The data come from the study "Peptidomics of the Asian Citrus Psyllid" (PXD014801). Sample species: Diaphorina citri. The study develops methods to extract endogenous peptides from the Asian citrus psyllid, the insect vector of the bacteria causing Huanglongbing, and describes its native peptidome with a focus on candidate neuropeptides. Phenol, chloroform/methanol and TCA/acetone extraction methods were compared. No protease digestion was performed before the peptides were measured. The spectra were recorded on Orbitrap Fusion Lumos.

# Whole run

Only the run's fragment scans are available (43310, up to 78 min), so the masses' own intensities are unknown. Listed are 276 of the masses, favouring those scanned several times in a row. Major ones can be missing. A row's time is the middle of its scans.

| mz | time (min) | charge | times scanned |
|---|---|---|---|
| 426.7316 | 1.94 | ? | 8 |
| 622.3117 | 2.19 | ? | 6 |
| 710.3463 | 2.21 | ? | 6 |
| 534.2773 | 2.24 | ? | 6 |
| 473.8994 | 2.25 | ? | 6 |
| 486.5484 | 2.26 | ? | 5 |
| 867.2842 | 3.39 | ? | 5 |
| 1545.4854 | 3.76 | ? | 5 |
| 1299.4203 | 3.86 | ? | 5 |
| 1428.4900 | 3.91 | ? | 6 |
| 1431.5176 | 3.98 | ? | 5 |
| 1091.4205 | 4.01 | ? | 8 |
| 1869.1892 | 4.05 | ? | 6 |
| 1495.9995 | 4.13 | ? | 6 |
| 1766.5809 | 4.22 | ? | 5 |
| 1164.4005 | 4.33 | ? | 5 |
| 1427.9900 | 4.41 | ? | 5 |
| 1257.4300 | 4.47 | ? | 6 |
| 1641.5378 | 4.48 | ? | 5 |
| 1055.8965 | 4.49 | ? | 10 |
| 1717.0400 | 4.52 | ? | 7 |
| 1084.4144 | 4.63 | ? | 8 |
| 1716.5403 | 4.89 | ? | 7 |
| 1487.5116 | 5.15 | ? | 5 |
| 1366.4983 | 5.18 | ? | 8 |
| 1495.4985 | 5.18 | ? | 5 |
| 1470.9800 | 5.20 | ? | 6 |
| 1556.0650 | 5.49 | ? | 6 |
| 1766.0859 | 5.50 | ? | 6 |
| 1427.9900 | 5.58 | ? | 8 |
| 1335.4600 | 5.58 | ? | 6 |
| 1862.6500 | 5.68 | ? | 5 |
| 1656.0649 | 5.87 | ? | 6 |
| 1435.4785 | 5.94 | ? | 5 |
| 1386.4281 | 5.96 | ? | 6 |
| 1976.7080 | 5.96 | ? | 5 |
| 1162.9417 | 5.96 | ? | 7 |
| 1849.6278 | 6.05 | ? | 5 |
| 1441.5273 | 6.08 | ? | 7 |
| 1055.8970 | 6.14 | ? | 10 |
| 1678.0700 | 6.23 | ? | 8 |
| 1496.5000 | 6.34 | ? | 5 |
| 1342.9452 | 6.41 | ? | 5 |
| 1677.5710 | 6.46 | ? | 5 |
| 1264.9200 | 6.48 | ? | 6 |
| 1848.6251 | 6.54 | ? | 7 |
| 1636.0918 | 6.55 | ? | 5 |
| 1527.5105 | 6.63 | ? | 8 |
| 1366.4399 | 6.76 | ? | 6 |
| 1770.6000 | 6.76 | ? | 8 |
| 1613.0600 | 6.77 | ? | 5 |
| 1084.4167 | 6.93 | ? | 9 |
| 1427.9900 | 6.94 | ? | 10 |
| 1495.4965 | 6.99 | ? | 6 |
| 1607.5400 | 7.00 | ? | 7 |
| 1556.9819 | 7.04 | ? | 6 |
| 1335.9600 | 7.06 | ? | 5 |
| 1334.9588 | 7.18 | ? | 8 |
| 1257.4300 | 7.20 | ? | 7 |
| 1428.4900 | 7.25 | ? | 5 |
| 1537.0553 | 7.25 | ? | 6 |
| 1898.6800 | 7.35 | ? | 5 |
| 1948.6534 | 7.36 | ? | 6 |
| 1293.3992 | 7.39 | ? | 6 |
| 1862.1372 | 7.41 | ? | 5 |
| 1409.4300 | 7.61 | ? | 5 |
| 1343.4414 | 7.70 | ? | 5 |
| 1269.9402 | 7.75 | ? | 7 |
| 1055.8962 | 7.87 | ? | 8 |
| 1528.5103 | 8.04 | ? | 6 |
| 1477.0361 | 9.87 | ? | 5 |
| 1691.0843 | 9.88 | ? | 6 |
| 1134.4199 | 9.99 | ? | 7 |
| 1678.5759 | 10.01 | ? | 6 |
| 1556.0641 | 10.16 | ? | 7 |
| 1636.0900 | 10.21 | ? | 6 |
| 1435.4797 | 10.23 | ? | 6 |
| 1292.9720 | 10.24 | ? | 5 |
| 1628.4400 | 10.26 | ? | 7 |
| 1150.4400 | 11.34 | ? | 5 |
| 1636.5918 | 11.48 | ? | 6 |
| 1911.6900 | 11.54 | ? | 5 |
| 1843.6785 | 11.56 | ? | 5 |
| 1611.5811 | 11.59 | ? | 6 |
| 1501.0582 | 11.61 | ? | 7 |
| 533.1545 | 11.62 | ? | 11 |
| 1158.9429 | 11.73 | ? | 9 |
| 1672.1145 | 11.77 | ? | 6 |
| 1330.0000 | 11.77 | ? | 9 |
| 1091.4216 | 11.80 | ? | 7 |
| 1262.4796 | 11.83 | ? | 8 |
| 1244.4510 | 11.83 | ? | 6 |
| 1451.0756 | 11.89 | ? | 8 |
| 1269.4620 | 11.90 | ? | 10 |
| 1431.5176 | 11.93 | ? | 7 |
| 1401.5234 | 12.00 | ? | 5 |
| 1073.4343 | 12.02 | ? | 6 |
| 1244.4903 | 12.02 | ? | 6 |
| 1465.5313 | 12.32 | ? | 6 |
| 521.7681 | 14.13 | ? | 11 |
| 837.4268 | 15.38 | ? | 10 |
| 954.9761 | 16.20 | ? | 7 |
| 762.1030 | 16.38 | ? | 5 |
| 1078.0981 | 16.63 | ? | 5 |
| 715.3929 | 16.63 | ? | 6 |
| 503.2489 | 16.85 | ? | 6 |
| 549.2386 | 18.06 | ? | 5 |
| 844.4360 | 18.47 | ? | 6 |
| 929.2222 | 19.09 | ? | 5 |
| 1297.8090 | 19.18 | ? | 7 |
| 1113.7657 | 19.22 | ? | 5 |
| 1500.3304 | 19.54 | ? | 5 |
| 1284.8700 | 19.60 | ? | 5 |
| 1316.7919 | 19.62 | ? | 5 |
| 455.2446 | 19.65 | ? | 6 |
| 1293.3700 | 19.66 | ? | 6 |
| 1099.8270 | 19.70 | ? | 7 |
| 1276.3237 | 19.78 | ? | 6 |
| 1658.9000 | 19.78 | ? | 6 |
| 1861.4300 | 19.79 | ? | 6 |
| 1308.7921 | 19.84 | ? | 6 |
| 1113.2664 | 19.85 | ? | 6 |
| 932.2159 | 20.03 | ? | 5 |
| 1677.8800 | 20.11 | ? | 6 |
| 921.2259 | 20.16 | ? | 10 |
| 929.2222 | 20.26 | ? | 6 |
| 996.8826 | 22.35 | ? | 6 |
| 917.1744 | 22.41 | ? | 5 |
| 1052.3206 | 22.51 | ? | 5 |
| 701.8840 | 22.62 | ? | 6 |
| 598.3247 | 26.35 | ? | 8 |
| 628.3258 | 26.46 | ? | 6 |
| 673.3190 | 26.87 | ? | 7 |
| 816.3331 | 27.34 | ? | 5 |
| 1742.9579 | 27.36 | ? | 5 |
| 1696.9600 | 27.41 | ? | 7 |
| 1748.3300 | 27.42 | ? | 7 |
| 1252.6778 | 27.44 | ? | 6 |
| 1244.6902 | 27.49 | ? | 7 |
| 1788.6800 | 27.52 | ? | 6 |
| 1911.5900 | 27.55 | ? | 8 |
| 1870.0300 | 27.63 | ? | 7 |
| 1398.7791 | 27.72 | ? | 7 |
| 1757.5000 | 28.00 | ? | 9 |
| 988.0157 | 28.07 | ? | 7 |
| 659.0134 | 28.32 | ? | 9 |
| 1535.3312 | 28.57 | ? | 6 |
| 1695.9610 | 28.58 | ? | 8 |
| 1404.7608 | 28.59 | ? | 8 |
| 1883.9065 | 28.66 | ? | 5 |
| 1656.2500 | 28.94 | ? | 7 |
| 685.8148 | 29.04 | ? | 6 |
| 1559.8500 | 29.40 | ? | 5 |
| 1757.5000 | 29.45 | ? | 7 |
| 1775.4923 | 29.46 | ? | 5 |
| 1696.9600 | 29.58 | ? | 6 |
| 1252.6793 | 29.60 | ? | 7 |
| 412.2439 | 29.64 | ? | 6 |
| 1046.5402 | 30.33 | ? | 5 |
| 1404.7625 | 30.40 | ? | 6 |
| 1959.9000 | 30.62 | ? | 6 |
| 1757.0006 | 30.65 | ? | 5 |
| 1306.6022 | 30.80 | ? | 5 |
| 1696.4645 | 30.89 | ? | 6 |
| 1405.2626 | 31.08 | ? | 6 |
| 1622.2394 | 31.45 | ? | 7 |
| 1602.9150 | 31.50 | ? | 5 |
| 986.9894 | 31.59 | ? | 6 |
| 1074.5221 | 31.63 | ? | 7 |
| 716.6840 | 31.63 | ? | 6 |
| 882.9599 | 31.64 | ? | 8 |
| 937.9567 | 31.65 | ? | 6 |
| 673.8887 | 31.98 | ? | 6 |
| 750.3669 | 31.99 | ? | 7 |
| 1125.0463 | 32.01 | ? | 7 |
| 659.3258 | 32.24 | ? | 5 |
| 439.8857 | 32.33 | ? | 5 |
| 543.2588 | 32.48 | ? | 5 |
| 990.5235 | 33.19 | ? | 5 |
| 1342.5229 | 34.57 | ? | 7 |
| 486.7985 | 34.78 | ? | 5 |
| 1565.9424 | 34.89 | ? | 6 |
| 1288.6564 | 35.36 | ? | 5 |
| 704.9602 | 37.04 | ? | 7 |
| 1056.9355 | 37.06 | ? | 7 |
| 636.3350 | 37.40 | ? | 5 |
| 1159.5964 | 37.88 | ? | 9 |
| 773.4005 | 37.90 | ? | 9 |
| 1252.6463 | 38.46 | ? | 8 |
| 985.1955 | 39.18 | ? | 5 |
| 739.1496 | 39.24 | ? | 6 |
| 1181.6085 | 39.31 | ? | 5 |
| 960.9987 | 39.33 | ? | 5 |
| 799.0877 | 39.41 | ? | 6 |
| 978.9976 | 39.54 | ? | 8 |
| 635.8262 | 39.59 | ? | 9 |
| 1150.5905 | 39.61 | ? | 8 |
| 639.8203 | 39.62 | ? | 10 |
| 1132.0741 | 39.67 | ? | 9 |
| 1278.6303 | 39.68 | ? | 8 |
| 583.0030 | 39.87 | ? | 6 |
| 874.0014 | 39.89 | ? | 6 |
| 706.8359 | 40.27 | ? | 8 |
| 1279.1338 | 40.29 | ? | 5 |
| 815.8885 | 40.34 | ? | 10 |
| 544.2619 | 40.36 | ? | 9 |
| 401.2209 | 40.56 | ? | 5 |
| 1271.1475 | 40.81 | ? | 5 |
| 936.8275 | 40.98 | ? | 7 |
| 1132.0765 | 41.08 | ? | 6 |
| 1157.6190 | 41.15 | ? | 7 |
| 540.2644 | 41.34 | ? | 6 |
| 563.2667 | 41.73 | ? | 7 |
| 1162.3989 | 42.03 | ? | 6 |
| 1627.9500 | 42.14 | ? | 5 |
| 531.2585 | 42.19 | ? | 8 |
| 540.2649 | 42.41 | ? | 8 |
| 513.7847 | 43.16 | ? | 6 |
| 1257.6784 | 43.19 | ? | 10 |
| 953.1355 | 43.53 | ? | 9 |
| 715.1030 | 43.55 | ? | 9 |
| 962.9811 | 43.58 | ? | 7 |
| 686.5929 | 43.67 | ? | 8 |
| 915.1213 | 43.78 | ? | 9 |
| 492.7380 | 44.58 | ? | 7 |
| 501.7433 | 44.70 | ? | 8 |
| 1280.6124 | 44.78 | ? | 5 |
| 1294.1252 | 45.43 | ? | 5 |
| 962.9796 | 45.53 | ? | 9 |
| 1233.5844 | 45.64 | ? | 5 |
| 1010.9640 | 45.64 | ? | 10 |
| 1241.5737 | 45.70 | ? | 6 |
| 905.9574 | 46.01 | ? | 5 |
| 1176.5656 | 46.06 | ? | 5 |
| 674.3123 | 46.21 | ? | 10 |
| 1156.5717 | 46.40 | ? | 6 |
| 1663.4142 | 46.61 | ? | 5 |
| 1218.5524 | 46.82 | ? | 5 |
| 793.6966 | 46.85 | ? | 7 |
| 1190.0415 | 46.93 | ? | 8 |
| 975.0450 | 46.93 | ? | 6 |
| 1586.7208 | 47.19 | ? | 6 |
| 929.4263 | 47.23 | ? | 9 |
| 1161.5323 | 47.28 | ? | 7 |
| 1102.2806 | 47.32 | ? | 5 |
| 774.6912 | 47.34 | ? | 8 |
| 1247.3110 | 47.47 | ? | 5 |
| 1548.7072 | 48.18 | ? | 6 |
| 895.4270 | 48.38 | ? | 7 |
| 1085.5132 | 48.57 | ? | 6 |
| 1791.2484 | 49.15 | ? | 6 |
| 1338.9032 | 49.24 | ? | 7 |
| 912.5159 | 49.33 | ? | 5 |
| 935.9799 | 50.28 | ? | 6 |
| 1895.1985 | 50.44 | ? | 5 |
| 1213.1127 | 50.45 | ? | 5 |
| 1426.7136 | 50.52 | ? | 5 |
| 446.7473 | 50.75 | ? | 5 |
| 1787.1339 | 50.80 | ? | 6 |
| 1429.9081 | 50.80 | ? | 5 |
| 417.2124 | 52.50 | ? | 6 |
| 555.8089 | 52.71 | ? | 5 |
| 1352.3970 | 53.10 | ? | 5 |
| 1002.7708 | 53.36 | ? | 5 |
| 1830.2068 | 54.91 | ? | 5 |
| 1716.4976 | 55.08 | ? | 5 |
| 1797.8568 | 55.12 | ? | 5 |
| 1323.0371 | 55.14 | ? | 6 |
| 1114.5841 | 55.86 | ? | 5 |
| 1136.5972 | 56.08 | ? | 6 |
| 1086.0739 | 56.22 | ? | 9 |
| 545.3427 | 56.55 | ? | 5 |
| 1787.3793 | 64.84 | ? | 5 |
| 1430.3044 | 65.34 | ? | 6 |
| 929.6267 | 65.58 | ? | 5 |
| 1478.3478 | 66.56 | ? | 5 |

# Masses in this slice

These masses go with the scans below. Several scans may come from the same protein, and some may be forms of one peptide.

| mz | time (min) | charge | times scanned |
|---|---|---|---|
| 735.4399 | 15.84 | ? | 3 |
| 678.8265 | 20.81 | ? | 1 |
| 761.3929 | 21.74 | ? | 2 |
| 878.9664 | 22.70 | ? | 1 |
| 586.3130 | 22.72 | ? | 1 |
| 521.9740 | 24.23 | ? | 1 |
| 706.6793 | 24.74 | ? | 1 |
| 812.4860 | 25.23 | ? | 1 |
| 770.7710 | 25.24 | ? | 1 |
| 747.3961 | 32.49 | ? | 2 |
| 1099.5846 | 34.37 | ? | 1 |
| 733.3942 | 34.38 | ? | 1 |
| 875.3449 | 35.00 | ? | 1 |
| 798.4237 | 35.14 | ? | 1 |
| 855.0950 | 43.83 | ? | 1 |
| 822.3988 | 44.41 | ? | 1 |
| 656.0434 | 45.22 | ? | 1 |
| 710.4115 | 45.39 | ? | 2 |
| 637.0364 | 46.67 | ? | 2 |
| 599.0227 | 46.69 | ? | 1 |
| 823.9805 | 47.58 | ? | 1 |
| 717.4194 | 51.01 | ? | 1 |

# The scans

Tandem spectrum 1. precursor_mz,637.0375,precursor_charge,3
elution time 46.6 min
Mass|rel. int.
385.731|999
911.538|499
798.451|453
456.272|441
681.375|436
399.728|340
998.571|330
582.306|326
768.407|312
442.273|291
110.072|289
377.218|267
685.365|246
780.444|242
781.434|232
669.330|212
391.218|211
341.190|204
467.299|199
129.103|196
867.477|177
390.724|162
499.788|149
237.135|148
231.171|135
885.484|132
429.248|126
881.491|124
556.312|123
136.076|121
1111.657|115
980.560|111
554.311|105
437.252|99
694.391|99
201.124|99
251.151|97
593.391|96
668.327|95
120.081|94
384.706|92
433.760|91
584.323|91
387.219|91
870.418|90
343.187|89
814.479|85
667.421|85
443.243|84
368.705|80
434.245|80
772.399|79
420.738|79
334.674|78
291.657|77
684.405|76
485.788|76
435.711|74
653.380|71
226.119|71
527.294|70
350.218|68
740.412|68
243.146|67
Sequence: NKKENAIISPFSLHVVL - 99%
Source protein: Serine protease inhibitor 3/4 isoform X1 (LOC103518206, A0A3Q0JCE8)
Assigned peaks:
911.538	b8
798.451	b7
456.272	b8 2+
681.375	internal PFSLHV
399.728	b7 2+
998.571	b9
582.306	internal PFSLH
110.072	immonium H
685.365	b6
780.444	b7-H2O
781.434	b7-NH3
391.218	b7-NH3 2+
467.299	y4
390.724	b7-H2O 2+
499.788	b9 2+
237.135	internal HV
231.171	y2
1111.657	y10
980.560	b9-H2O
437.252	internal SLHV
201.124	internal IS
251.151	internal LH
120.081	immonium F
343.187	b6 2+
814.479	y7
667.421	y6
334.674	b6-NH3 2+
226.119	b2-NH3
350.218	internal LHV
243.146	b2

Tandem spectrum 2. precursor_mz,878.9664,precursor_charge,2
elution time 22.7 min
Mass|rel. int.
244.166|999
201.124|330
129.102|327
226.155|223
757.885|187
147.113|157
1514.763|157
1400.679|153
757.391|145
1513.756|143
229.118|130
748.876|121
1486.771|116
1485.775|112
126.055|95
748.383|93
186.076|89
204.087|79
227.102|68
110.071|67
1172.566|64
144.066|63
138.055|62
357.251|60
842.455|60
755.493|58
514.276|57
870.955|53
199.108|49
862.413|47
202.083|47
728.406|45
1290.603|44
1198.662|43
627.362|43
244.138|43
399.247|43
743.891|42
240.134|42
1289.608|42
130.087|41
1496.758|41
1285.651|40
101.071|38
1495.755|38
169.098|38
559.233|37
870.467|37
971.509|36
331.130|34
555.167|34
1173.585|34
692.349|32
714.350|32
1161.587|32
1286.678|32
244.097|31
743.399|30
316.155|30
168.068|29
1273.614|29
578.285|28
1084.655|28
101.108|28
Sequence: DISNENTIDRNKIPK - 99%
Source protein: Uncharacterized protein PF11_0213-like (LOC103509222, A0A3Q0IT24)
Assigned peaks:
244.166	y2
201.124	a2
129.102	y1-H2O
226.155	y2-H2O
147.113	y1
1514.763	b13 isotope
1400.679	b12
757.391	b13 2+
1513.756	b13
229.118	b2
748.876	b13-NH3 2+
1486.771	a13 isotope
1485.775	a13
748.383	b13-H2O 2+
357.251	y3
755.493	y6
514.276	internal DRNK
202.083	internal SN
399.247	internal RNK
130.087	y1-NH3
1496.758	b13-NH3
1495.755	b13-H2O
559.233	b5
870.467	parent-NH3 2+
316.155	b3
1084.655	y9
101.108	immonium K

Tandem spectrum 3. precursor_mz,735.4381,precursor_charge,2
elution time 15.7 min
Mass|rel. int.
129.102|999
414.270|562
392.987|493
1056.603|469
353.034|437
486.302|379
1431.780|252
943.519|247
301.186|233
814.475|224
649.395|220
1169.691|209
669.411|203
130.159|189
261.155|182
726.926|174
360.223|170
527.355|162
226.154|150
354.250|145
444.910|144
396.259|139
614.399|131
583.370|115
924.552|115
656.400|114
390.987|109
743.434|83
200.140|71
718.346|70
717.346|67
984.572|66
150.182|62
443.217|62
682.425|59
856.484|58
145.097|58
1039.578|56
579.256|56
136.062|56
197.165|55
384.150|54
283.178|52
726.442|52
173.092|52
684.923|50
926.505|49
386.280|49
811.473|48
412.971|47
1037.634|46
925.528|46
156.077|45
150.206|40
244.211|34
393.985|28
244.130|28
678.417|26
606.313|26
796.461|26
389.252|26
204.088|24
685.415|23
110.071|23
Sequence: TAKILEAEKPKKN - 99%
Source protein: Receptor expression-enhancing protein (LOC103523110, A0A1S3DQX1)
Assigned peaks:
414.270	b4
1056.603	y9
486.302	y4
943.519	y8
301.186	b3
814.475	y7
649.395	y11 2+
1169.691	y10
669.411	b12 2+
261.155	y2
726.926	parent-NH3 2+
527.355	b5
226.154	internal KP
354.250	internal KPK
396.259	b4-H2O
614.399	y5
656.400	b6
743.434	y6
200.140	internal AK
984.572	b9
443.217	internal LEAE
856.484	b8
145.097	a2
1039.578	y9-NH3
283.178	b3-H2O
726.442	parent-H2O 2+
173.092	b2
684.923	y12 2+
926.505	y8-NH3
244.130	y2-NH3
796.461	y7-H2O
389.252	y3

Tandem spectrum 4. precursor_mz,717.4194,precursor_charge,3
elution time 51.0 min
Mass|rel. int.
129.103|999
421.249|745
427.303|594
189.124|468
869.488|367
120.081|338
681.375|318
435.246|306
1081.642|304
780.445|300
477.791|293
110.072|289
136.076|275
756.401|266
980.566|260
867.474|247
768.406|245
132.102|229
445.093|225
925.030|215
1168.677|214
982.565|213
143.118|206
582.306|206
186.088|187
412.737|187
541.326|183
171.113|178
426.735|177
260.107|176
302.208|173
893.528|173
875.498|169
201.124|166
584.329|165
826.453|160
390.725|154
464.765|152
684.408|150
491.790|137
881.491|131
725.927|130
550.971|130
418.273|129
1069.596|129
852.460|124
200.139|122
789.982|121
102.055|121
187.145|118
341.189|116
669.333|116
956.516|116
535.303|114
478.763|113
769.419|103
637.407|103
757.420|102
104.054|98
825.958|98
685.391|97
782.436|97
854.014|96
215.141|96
Sequence: ANKKENAIISPFSLHVVLGL - 99%
Source protein: Serine protease inhibitor 3/4 isoform X1 (LOC103518206, A0A3Q0JCE8)
Assigned peaks:
189.124	y2
869.488	b8
120.081	immonium F
681.375	internal PFSLHV
435.246	b8 2+
1081.642	y10
110.072	immonium H
756.401	b7
132.102	y1
925.030	b17 2+
1168.677	y11
982.565	b9
582.306	internal PFSLH
186.088	b2
541.326	y10 2+
171.113	y2-H2O
426.735	b8-NH3 2+
302.208	y3
875.498	b16 2+
826.453	b15 2+ isotope
491.790	b9 2+
1069.596	b10
852.460	b8-NH3
102.055	immonium E
535.303	b10 2+
637.407	y6
757.420	b14 2+
825.958	b15 2+

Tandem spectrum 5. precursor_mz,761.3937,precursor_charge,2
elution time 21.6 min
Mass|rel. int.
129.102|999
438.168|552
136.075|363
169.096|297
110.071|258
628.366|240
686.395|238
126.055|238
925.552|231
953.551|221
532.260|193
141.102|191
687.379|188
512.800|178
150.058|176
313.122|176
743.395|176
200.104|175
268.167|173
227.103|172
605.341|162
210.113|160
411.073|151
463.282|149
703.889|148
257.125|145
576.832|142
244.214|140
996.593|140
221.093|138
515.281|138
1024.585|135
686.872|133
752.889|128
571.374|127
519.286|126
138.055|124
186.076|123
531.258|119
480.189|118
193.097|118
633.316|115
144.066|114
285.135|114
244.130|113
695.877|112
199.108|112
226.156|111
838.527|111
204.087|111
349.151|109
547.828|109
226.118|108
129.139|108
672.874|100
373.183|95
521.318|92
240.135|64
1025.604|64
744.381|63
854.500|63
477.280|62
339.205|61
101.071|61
Sequence: DTRKGKPAVAQGYM - 99%
Source protein: Proteoglycan 4-like (LOC103524980, A0A3Q0INY9)
Assigned peaks:
136.075	immonium Y
686.395	b6
953.551	b9
687.379	b13 2+ isotope
512.800	b10 2+
150.058	y1
313.122	y2
268.167	internal PAV
605.341	b12 2+
703.889	y13 2+
257.125	internal AQG
576.832	b11 2+
996.593	a10
1024.585	b10
686.872	b13 2+
752.889	parent-NH3 2+
480.189	y4-H2O
349.151	internal QGY
373.183	b3
477.280	b9 2+
339.205	internal PAVA
101.071	immonium Q

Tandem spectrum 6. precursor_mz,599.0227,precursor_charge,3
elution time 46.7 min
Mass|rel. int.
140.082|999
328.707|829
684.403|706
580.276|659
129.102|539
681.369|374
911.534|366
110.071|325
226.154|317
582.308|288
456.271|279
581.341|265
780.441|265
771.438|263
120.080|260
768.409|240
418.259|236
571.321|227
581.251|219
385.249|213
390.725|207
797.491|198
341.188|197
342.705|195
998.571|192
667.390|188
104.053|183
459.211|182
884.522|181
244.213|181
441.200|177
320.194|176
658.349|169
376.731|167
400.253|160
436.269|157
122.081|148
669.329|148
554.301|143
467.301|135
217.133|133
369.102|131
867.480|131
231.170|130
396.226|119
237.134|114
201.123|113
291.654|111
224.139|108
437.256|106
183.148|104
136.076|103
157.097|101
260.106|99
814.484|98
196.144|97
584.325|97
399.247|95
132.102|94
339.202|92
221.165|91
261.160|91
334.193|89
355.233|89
Relative to scan 1, the neutral mass is about 114.04 Da lighter. Shared peaks include scan 1's y2, y4 and y7. Shifted by that mass, divided by the ion's charge: that scan's b6 to 571.321 (b5 here), b7 to 684.403 (b6 here), b7 2+ to 342.705 (b6 2+ here), b8 to 797.491 (b7 here), b8 2+ to 399.247 (b7 2+ here).
Sequence: KKENAIISPFSLHVVL - 99%
Source protein: Serine protease inhibitor 3/4 isoform X1 (LOC103518206, A0A3Q0JCE8)
Assigned peaks:
684.403	b6
129.102	b2 2+
681.369	internal PFSLHV
911.534	y8
110.071	immonium H
456.271	y8 2+
120.080	immonium F
571.321	b5
797.491	b7
342.705	b6 2+
998.571	y9
884.522	b8
554.301	b5-NH3
467.301	y4
231.170	y2
814.484	y7
399.247	b7 2+
132.102	y1
334.193	b6-NH3 2+

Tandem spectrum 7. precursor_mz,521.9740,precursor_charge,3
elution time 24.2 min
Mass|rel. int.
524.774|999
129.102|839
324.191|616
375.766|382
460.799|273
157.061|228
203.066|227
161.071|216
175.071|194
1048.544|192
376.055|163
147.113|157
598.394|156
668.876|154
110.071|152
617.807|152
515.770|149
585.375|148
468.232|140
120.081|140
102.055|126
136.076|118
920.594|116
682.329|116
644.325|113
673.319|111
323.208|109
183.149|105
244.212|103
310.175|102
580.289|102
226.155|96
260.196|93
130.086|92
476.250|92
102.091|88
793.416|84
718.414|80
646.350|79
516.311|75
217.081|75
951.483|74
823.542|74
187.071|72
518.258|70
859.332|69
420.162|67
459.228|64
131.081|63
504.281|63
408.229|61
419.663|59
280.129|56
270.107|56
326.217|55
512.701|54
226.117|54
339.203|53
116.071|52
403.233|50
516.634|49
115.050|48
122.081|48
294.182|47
Sequence: KVASEEPPKPAVALK - 99%
Source protein: MICOS complex subunit (LOC103505869, A0A1S3CV66)
Assigned peaks:
129.102	y1-H2O
460.799	y9 2+
147.113	y1
598.394	y6
668.876	y13 2+
102.055	immonium E
920.594	y9
644.325	b6
260.196	y2
130.086	y1-NH3
718.414	y14 2+
516.311	y10-H2O 2+
823.542	y8

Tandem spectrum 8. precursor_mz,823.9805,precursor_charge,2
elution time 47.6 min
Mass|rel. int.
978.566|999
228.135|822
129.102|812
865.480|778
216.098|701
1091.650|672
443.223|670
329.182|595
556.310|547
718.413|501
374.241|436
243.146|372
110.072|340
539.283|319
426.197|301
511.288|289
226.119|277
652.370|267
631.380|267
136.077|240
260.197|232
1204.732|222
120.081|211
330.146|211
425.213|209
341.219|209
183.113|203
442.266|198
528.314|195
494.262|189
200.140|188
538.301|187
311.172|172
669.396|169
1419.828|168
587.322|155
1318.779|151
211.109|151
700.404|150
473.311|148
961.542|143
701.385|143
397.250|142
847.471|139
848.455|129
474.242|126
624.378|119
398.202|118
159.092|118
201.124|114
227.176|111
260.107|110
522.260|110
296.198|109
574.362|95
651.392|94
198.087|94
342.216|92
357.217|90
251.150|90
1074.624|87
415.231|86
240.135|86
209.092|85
Sequence: INTNLIIFSGTVNKL - 99%
Source protein: Uncharacterized protein LOC113471532 (LOC113471532, A0A3Q0JIL5)
Assigned peaks:
978.566	y9
228.135	b2
865.480	y8
216.098	internal NT
1091.650	y10
443.223	b4
329.182	b3
556.310	b5
718.413	y7
374.241	y3
243.146	internal NK
539.283	b5-NH3
426.197	b4-NH3
652.370	b6-NH3
631.380	y6
260.197	y2
1204.732	y11
120.081	immonium F
425.213	b4-H2O
341.219	internal NLI
183.113	internal TV-H2O
442.266	internal TNLI
528.314	a5
200.140	a2
538.301	b5-H2O
311.172	b3-H2O
669.396	b6
1419.828	y13
1318.779	y12
211.109	b2-NH3
700.404	y7-H2O
473.311	y4
961.542	y9-NH3
701.385	y7-NH3
847.471	y8-H2O
848.455	y8-NH3
201.124	internal TV
227.176	internal LI
574.362	y5
651.392	b6-H2O
198.087	internal NT-H2O
342.216	internal VNK
357.217	y3-NH3
1074.624	y10-NH3
415.231	a4

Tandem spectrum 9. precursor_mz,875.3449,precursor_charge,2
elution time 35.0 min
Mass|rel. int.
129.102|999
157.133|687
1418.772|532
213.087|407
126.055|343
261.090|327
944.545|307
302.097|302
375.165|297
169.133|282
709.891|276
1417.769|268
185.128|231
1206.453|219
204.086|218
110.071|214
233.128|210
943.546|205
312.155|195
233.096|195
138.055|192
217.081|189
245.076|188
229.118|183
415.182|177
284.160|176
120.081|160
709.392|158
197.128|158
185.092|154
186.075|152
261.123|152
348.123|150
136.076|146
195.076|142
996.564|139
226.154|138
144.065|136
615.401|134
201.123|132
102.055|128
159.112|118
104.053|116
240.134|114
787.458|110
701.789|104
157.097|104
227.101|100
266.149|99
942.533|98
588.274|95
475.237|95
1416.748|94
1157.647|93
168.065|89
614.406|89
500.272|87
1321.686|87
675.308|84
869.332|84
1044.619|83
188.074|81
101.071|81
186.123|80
Sequence: MESPVGDDEDSHLGDF - 90%
Source protein: Uncharacterized protein LOC103515598 (LOC103515598, A0A1S4EJ95)
Assigned peaks:
261.090	b2
1206.453	y11
110.071	immonium H
233.096	a2
120.081	immonium F
348.123	b3
102.055	immonium E
104.053	immonium M
701.789	y13 2+
588.274	y5
675.308	y6

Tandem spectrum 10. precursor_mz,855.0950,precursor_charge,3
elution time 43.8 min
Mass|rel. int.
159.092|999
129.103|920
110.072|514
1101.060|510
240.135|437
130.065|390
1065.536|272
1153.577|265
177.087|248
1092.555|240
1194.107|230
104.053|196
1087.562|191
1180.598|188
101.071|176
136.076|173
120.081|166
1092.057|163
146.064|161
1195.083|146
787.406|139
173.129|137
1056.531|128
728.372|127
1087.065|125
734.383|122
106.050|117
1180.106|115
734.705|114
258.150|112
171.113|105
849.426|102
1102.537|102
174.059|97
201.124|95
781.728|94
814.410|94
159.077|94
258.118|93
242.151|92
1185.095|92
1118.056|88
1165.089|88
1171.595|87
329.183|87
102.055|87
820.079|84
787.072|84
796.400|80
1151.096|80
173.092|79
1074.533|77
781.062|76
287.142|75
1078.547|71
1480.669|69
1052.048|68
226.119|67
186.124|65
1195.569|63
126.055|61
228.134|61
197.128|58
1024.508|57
Sequence: EKASTKERSVEDEIRELEAWAS - 90%
Source protein: Charged multivesicular body protein 4c isoform X1 (LOC103507316, A0A1S3CXS3)
Assigned peaks:
159.092	immonium W
1101.060	b19 2+
240.135	b2-H2O
1065.536	b18 2+
1153.577	y20 2+
177.087	y2
1092.555	b19-NH3 2+
1194.107	b20 2+
1092.057	b19-H2O 2+
106.050	y1
849.426	parent-NH3 3+
159.077	y2-H2O
1185.095	b20-H2O 2+
1118.056	y19 2+
329.183	b3
102.055	a1
1074.533	y18 2+

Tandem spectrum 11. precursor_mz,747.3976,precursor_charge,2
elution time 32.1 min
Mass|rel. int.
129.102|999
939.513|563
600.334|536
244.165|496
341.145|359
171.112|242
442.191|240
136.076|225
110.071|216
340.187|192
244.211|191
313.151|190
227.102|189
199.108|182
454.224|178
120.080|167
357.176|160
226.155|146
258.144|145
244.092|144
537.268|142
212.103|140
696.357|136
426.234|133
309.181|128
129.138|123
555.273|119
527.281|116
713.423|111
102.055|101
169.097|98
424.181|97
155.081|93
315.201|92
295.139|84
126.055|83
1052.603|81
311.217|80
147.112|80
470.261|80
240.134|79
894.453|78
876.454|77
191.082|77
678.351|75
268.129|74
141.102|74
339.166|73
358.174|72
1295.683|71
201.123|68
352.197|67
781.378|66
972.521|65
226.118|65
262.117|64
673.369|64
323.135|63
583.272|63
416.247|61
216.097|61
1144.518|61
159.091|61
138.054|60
Sequence: TPGGELPEIPSTAPK - 99%
Source protein: Charged multivesicular body protein 4c isoform X1 (LOC103507316, A0A1S3CXS3)
Assigned peaks:
129.102	y1-H2O
939.513	y9
600.334	y6
244.165	y2
341.145	internal PGGE
171.112	a2
442.191	b5
340.187	internal ELP
313.151	b4
199.108	b2
357.176	internal GGEL
226.155	y2-H2O
244.092	internal GGE
537.268	b6-H2O
212.103	internal PGG
555.273	b6
527.281	a6
713.423	y7
102.055	immonium E
424.181	b5-H2O
315.201	y3
295.139	b4-H2O
1052.603	y10
147.112	y1
470.261	y9 2+
894.453	b9
876.454	b9-H2O
1295.683	y13
781.378	b8
416.247	y4

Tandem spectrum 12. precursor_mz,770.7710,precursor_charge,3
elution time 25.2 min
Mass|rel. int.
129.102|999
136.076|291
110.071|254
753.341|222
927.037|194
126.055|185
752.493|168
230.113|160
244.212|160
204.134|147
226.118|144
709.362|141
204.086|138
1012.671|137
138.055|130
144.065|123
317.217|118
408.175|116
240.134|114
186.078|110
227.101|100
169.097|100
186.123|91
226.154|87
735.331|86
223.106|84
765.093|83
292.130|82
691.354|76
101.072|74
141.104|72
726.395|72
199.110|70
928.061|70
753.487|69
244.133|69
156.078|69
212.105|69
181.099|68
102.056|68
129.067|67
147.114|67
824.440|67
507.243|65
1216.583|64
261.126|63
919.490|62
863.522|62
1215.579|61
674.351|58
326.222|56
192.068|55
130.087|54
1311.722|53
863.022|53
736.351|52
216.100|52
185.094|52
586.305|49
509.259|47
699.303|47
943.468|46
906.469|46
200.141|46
Sequence: AGSNKGATQAGQNIGAGRKIILGK - 90%
Source protein: Transgelin (LOC103518515, A0A1S3DH29)
Assigned peaks:
129.102	y1-H2O
927.037	y19 2+
204.134	y2
1012.671	y10
317.217	y3
186.123	y2-H2O
765.093	parent-NH3 3+
101.072	a2
129.067	b2
147.114	y1
863.522	y17 2+ isotope
130.087	y1-NH3
863.022	y17 2+
216.100	b3
586.305	b7
943.468	b11

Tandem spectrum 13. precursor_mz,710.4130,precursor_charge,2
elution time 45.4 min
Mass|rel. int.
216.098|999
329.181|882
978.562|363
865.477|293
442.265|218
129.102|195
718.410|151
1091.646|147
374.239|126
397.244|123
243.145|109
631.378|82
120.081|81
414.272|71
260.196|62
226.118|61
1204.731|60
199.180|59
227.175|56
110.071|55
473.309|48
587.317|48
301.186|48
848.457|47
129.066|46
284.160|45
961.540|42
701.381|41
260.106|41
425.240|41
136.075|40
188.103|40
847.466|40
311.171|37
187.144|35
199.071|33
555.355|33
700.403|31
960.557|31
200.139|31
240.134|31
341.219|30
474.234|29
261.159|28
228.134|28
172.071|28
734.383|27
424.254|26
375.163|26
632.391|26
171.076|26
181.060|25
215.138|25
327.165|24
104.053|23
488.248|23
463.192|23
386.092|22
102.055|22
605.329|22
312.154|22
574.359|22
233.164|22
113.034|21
Compared with scan 8, this peptide measures about 227.13 Da lighter. The peaks in common include that scan's y4, y5, y6, y7, y8, y9, y10 and y11. Shifted by that mass: that scan's b5 to 329.181 (b3 here), b6 to 442.265 (b4 here).
Sequence: TNLIIFSGTVNKL - 99%
Source protein: Uncharacterized protein LOC113471532 (LOC113471532, A0A3Q0JIL5)
Assigned peaks:
216.098	b2
329.181	b3
978.562	y9
865.477	y8
442.265	b4
718.410	y7
1091.646	y10
374.239	y3
243.145	internal NK
631.378	y6
120.081	immonium F
414.272	a4
260.196	y2
1204.731	y11
199.180	internal LI-CO
227.175	internal LI
473.309	y4
301.186	a3
848.457	y8-NH3
961.540	y9-NH3
701.381	y7-NH3
425.240	b4-NH3
188.103	a2
847.466	y8-H2O
311.171	b3-H2O
199.071	b2-NH3
555.355	b5
700.403	y7-H2O
960.557	y9-H2O
200.139	internal NL-CO
341.219	internal NLI
261.159	internal IF
228.134	internal NL
424.254	b4-H2O
312.154	b3-NH3
574.359	y5
233.164	internal IF-CO

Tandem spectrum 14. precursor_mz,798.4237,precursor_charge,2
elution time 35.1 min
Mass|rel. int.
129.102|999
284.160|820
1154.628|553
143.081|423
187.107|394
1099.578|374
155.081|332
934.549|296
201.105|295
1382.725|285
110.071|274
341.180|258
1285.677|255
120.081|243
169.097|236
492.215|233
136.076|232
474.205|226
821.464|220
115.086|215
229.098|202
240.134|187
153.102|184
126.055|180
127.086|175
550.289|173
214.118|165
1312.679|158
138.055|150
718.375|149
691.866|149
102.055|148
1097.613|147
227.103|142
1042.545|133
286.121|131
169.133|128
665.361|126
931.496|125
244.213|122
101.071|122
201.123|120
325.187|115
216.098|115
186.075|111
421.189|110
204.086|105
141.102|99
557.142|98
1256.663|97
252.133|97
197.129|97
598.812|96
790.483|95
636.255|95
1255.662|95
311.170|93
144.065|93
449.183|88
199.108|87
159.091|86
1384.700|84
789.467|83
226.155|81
Sequence: AAAPMGYLRPVQGPPA - 99%
Source protein: Proteoglycan 4-like (LOC103524980, A0A3Q0INY9)
Assigned peaks:
284.160	y3
1154.628	y11
143.081	b2
187.107	y2
934.549	y9
1382.725	y13
341.180	y4
1285.677	y12
169.097	y2-H2O
136.076	immonium Y
821.464	y8
115.086	a2
240.134	internal AAP
214.118	b3
1312.679	b13
718.375	internal PMGYLR
691.866	y13 2+
1097.613	y10
286.121	internal PMG
665.361	y7
101.071	immonium Q
325.187	internal PVQ
1256.663	b12 isotope
252.133	internal GPP
1255.662	b12
311.170	b4
449.183	internal PMGY

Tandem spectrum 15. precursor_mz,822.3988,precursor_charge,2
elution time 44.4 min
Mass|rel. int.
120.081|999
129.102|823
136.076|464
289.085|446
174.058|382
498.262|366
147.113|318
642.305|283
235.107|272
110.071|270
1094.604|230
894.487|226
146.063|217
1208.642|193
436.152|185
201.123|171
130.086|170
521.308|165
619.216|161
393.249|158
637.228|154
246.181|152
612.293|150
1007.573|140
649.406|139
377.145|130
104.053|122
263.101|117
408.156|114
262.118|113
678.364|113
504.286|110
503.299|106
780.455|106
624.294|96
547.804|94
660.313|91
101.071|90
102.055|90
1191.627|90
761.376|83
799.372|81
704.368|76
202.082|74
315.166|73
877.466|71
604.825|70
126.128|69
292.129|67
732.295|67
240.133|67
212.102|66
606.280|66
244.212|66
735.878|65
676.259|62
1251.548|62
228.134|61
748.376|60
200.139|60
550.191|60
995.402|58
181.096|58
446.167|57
Sequence: [Acetyl]-MDFNSLNMKQFVK - 99%
Source protein: Endophilin-B2 isoform X1 (LOC103509012, A0A1S3D262)
Assigned peaks:
120.081	immonium F
129.102	y1-H2O
289.085	b2
174.058	b1
147.113	y1
235.107	internal DF-CO
1094.604	y9
894.487	y7
146.063	a1
1208.642	y10
436.152	b3
201.123	internal SL
130.086	y1-NH3
521.308	y4
619.216	b5-H2O
393.249	y3
637.228	b5
246.181	y2
1007.573	y8
649.406	y5
377.145	internal DFN
104.053	immonium M
263.101	internal DF
408.156	a3
262.118	internal FN
678.364	y11 2+
504.286	y8 2+
503.299	y4-H2O
547.804	y9 2+
101.071	immonium Q
1191.627	y10-NH3
202.082	internal NS
315.166	internal NSL
877.466	y7-NH3
604.825	y10 2+
732.295	b6-H2O
735.878	y12 2+
1251.548	b10
228.134	internal LN
200.139	internal LN-CO
550.191	b4
995.402	b8

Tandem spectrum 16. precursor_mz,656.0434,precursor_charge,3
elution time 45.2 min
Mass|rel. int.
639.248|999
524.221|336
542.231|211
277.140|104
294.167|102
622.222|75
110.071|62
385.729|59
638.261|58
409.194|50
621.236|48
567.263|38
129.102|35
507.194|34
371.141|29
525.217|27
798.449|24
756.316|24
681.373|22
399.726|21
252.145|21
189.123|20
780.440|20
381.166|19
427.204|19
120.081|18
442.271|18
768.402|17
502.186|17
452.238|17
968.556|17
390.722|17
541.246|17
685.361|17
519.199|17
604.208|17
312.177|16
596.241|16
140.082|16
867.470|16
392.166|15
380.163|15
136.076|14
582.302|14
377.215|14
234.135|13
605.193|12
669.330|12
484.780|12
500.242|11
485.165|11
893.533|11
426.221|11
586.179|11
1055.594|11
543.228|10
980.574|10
Against scan 1, this peptide measures about 57.02 Da heavier. The peaks in common include scan 1's b6, b7 and b7 2+.
Sequence: NKKENAIISPFSLHVVLG - 90%
Source protein: Serine protease inhibitor 3/4 isoform X1 (LOC103518206, A0A3Q0JCE8)
Assigned peaks:
110.071	immonium H
798.449	b7
399.726	b7 2+
189.123	y2
780.440	b7-H2O
120.081	immonium F
968.556	y9
390.722	b7-H2O 2+
685.361	b6
484.780	y9 2+
1055.594	y10

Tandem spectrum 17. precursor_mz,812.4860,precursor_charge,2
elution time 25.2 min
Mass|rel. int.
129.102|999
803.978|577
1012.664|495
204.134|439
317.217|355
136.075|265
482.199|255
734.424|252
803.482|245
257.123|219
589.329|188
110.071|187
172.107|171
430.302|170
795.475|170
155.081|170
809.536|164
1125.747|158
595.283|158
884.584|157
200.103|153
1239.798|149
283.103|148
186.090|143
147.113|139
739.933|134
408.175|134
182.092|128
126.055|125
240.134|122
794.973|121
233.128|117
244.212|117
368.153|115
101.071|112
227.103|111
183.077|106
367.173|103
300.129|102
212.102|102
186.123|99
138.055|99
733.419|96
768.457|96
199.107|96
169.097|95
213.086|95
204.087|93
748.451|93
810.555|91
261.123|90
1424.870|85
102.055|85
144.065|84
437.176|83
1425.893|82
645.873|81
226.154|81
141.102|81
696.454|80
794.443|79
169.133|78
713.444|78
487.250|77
Compared with scan 12, the neutral mass is about 686.33 Da lighter. Recurring here: scan 12's y1, y2, y3 and y10.
Sequence: QAGQNIGAGRKIILGK - 99%
Source protein: Transgelin (LOC103518515, A0A1S3DH29)
Assigned peaks:
129.102	y1-H2O
803.978	parent-NH3 2+
1012.664	y10
204.134	y2
317.217	y3
482.199	b5-NH3
803.482	parent-H2O 2+
257.123	b3
589.329	b12-NH3 2+
172.107	a2
430.302	y4
1125.747	y11
595.283	b6-NH3
200.103	b2
1239.798	y12
147.113	y1
739.933	y15-NH3 2+
182.092	b2-H2O
368.153	b4-NH3
101.071	a1
183.077	b2-NH3
367.173	b4-H2O
300.129	internal GQN
186.123	y2-H2O
748.451	y15 2+
810.555	y7-NH3
1424.870	y14
645.873	b13-NH3 2+

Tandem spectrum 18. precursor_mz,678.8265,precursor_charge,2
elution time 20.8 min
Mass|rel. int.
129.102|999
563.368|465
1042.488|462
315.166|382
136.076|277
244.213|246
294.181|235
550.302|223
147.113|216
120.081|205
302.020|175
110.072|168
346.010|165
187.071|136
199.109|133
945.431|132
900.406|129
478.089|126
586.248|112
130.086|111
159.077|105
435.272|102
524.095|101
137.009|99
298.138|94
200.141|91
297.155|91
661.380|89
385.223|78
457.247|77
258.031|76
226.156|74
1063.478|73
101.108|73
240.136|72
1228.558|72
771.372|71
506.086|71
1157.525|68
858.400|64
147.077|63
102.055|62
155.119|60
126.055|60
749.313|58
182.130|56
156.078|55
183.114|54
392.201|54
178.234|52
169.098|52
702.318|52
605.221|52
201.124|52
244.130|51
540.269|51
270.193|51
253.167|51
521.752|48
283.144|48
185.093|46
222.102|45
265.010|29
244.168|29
Sequence: KADPSGSQEYFK - 99%
Source protein: thioredoxin-dependent peroxiredoxin (LOC103507521, A0A1S4E9G9)
Assigned peaks:
129.102	y1-H2O
1042.488	y9
315.166	b3
136.076	immonium Y
294.181	y2
147.113	y1
120.081	immonium F
945.431	y8
900.406	b9
586.248	internal PSGSQE
130.086	y1-NH3
298.138	b3-NH3
200.141	b2
297.155	b3-H2O
457.247	y3
1063.478	b10
101.108	a1
1228.558	y11
771.372	b8
1157.525	y10
858.400	y7
102.055	immonium E
182.130	b2-H2O
183.114	b2-NH3
521.752	y9 2+

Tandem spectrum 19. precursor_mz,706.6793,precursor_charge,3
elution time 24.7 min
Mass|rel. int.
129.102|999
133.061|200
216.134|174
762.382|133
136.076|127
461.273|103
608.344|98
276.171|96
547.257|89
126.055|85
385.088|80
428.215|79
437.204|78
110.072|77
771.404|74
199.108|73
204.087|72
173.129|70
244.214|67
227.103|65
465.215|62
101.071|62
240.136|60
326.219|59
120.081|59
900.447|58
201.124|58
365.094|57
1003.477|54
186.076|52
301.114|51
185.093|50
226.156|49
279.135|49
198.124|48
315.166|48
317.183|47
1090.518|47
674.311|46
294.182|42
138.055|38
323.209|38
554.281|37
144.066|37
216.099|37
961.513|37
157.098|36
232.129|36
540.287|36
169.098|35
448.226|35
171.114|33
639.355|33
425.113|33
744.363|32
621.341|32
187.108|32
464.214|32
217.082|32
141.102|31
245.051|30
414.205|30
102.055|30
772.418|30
Sequence: SKTMKADPSGSQEYFKTVN - 99%
Source protein: thioredoxin-dependent peroxiredoxin (LOC103507521, A0A1S4E9G9)
Assigned peaks:
133.061	y1
216.134	b2
762.382	b7
136.076	immonium Y
461.273	y4
608.344	y5
771.404	y6
199.108	b2-NH3
101.071	immonium Q
120.081	immonium F
900.447	y7
1003.477	b10
198.124	b2-H2O
315.166	y3-H2O
317.183	b3
1090.518	b11
674.311	b13 2+
216.099	b4-NH3 2+
232.129	y2
448.226	b4
744.363	b7-H2O
102.055	immonium E

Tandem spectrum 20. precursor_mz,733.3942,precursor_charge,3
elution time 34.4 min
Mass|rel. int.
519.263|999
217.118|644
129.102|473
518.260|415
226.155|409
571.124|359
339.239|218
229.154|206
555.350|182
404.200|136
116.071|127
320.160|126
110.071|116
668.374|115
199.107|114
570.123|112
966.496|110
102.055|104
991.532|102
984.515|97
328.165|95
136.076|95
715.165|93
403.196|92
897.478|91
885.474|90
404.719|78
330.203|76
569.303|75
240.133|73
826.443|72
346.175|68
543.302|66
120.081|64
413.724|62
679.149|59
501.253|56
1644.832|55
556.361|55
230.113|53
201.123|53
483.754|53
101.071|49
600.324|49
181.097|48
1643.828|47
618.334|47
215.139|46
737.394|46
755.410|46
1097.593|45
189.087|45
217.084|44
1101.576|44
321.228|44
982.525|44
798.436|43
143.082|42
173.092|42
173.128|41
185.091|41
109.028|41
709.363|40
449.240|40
Sequence: SREPVVSAASLSETTQPKLPT - 99%
Source protein: Proteoglycan 4-like (LOC103524980, A0A3Q0INY9)
Assigned peaks:
217.118	y2
339.239	internal PKL
555.350	y5
668.374	b6
199.107	y2-H2O
966.496	b10-H2O
102.055	y1-H2O
991.532	b19 2+
984.515	b10
897.478	b9
404.719	b8-H2O 2+
330.203	y3
569.303	b5
826.443	b8
413.724	b8 2+
1644.832	b16 isotope
230.113	internal SAA
483.754	b10-H2O 2+
101.071	immonium Q
1643.828	b16
737.394	b7-H2O
755.410	b7
1097.593	b11
1101.576	y10
982.525	b19-H2O 2+
449.240	b9 2+

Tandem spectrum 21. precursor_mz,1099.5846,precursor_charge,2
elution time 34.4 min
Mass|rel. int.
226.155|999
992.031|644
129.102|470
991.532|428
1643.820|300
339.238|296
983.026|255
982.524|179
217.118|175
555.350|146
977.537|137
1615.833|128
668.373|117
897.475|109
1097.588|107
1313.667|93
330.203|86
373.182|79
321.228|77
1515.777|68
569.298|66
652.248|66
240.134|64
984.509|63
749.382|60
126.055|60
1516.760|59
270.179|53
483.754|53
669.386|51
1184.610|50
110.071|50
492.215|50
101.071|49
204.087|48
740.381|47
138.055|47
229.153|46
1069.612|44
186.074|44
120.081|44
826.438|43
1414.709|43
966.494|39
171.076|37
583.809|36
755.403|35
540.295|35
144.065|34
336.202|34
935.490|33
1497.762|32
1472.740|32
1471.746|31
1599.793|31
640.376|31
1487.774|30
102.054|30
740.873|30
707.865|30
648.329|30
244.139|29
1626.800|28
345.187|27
Same neutral mass as scan 20, in a different charge state and at about the same time. The peaks in common include scan 20's b9, b10, b11, b16, b19 2+, y2, y3 and y5.
Sequence: SREPVVSAASLSETTQPKLPT - 99%
Source protein: Proteoglycan 4-like (LOC103524980, A0A3Q0INY9)
Assigned peaks:
226.155	internal PK
992.031	b19 2+ isotope
991.532	b19 2+
1643.820	b16
339.238	internal PKL
983.026	b19-NH3 2+
982.524	b19-H2O 2+
217.118	y2
555.350	y5
1615.833	a16
668.373	b6
897.475	b9
1097.588	b11
1313.667	b13
330.203	y3
373.182	b3
1515.777	b15
569.298	b5
984.509	b10
749.382	b15-H2O 2+
483.754	b10-H2O 2+
1184.610	b12
101.071	immonium Q
826.438	b8
1414.709	b14
966.494	b10-H2O
583.809	b12-H2O 2+
755.403	b7
540.295	b11-H2O 2+
1497.762	b15-H2O
640.376	a6
1487.774	a15
102.054	y1-H2O
707.865	b14 2+
648.329	b13-H2O 2+
244.139	b2
1626.800	b16-NH3
345.187	a3

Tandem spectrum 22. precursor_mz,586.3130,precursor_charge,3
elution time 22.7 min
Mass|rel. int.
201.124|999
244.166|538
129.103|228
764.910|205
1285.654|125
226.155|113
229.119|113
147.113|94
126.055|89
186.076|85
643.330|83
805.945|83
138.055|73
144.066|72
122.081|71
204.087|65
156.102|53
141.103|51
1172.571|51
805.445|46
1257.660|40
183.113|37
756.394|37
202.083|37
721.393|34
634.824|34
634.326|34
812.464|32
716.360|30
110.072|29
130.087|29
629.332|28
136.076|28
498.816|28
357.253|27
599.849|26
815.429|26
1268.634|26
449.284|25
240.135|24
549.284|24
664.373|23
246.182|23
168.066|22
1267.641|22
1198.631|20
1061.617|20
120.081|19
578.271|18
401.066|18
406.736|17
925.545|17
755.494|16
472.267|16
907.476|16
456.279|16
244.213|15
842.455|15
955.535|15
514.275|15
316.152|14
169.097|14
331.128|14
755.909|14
The same neutral mass as scan 2, in a different charge state and at about the same time. Recurring here: that scan's b2, b3, y1, y2, y3 and y6.
Sequence: DISNENTIDRNKIPK - 99%
Source protein: Uncharacterized protein PF11_0213-like (LOC103509222, A0A3Q0IT24)
Assigned peaks:
201.124	a2
244.166	y2
129.103	y1-H2O
764.910	y13 2+
226.155	y2-H2O
229.119	b2
147.113	y1
756.394	y13-NH3 2+
202.083	internal SN
721.393	y12 2+
130.087	y1-NH3
357.253	y3
599.849	y10 2+
664.373	y11 2+
755.494	y6
514.275	internal DRNK
316.152	b3
331.128	internal SNE
755.909	y13-H2O 2+

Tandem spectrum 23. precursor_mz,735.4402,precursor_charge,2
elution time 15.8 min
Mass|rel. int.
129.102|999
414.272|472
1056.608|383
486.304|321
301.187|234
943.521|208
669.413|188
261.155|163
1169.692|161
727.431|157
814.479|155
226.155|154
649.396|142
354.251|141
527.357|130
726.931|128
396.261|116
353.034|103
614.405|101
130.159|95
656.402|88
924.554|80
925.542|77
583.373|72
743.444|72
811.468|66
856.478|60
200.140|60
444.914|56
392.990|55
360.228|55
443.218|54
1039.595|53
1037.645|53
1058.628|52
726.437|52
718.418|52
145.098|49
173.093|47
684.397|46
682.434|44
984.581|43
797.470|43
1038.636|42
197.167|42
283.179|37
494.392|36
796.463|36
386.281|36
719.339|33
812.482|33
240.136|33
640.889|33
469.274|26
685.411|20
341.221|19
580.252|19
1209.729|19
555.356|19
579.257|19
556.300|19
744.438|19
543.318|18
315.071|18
Same precursor as scan 3 and at about the same time. The peaks in common include scan 3's y4, y5, y6, y7, y8, y9, y10 and y11 2+.
Sequence: TAKILEAEKPKKN - 99%
Source protein: Receptor expression-enhancing protein (LOC103523110, A0A1S3DQX1)
Assigned peaks:
414.272	b4
1056.608	y9
486.304	y4
301.187	b3
943.521	y8
669.413	b12 2+
261.155	y2
1169.692	y10
727.431	b7
814.479	y7
226.155	internal KP
649.396	y11 2+
354.251	internal KPK
527.357	b5
726.931	parent-NH3 2+
396.261	b4-H2O
614.405	y5
656.402	b6
743.444	y6
856.478	b8
200.140	internal AK
443.218	internal LEAE
726.437	parent-H2O 2+
145.098	a2
173.093	b2
984.581	b9
283.179	b3-H2O
796.463	y7-H2O
640.889	y11-NH3 2+
469.274	y4-NH3
1209.729	b11

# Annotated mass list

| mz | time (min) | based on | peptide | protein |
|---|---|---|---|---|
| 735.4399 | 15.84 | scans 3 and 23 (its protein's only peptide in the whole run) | TAKILEAEKPKKN | Receptor expression-enhancing protein (A0A1S3DQX1) (rests on one peptide) |
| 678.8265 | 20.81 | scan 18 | KADPSGSQEYFK | thioredoxin-dependent peroxiredoxin (A0A1S4E9G9) |
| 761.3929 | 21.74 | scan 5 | DTRKGKPAVAQGYM | Proteoglycan 4-like (A0A3Q0INY9) |
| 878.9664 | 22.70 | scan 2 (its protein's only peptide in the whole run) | DISNENTIDRNKIPK | Uncharacterized protein PF11_0213-like (A0A3Q0IT24) (rests on one peptide) |
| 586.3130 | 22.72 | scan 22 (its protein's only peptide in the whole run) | DISNENTIDRNKIPK | Uncharacterized protein PF11_0213-like (A0A3Q0IT24) (rests on one peptide) |
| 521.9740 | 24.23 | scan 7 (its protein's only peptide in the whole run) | KVASEEPPKPAVALK | MICOS complex subunit (A0A1S3CV66) (rests on one peptide) |
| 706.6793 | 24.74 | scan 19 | SKTMKADPSGSQEYFKTVN | thioredoxin-dependent peroxiredoxin (A0A1S4E9G9) |
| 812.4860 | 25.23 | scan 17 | QAGQNIGAGRKIILGK | Transgelin (A0A1S3DH29) |
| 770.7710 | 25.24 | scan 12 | AGSNKGATQAGQNIGAGRKIILGK | Transgelin (A0A1S3DH29) |
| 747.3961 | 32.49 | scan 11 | TPGGELPEIPSTAPK | Charged multivesicular body protein 4c isoform X1 (A0A1S3CXS3) |
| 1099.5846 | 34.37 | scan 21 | SREPVVSAASLSETTQPKLPT | Proteoglycan 4-like (A0A3Q0INY9) |
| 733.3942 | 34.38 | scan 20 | SREPVVSAASLSETTQPKLPT | Proteoglycan 4-like (A0A3Q0INY9) |
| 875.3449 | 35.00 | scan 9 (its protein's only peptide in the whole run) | MESPVGDDEDSHLGDF | Uncharacterized protein LOC103515598 (A0A1S4EJ95) (rests on one peptide) |
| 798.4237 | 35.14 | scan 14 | AAAPMGYLRPVQGPPA | Proteoglycan 4-like (A0A3Q0INY9) |
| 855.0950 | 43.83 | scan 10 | EKASTKERSVEDEIRELEAWAS | Charged multivesicular body protein 4c isoform X1 (A0A1S3CXS3) |
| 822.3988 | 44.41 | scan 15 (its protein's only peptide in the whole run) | [Acetyl]-MDFNSLNMKQFVK | Endophilin-B2 isoform X1 (A0A1S3D262) (rests on one peptide) |
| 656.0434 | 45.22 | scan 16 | NKKENAIISPFSLHVVLG | Serine protease inhibitor 3/4 isoform X1 (A0A3Q0JCE8) |
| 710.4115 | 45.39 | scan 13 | TNLIIFSGTVNKL | Uncharacterized protein LOC113471532 (A0A3Q0JIL5) |
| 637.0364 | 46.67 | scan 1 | NKKENAIISPFSLHVVL | Serine protease inhibitor 3/4 isoform X1 (A0A3Q0JCE8) |
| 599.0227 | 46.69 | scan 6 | KKENAIISPFSLHVVL | Serine protease inhibitor 3/4 isoform X1 (A0A3Q0JCE8) |
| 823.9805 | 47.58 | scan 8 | INTNLIIFSGTVNKL | Uncharacterized protein LOC113471532 (A0A3Q0JIL5) |
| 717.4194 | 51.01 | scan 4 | ANKKENAIISPFSLHVVLGL | Serine protease inhibitor 3/4 isoform X1 (A0A3Q0JCE8) |

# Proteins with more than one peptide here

- Scans 1, 4, 6 and 16: 4 peptides of Serine protease inhibitor 3/4 isoform X1 (LOC103518206, A0A3Q0JCE8). These scans cover residues 7-26 of its 390 residues.
- Scans 5, 14, 20 and 21: 3 peptides of Proteoglycan 4-like (LOC103524980, A0A3Q0INY9). These scans cover residues 88-103, 156-169 and 216-236 of its 533 residues.
- Scans 8 and 13: 2 peptides of Uncharacterized protein LOC113471532 (LOC113471532, A0A3Q0JIL5). These scans cover residues 112-126 of its 126 residues.
- Scans 10 and 11: 2 peptides of Charged multivesicular body protein 4c isoform X1 (LOC103507316, A0A1S3CXS3). These scans cover residues 181-195 and 200-221 of its 221 residues.
- Scans 12 and 17: 2 peptides of Transgelin (LOC103518515, A0A1S3DH29). These scans cover residues 161-184 of its 184 residues.
- Scans 18 and 19: 2 peptides of thioredoxin-dependent peroxiredoxin (LOC103507521, A0A1S4E9G9). These scans cover residues 177-195 of its 195 residues.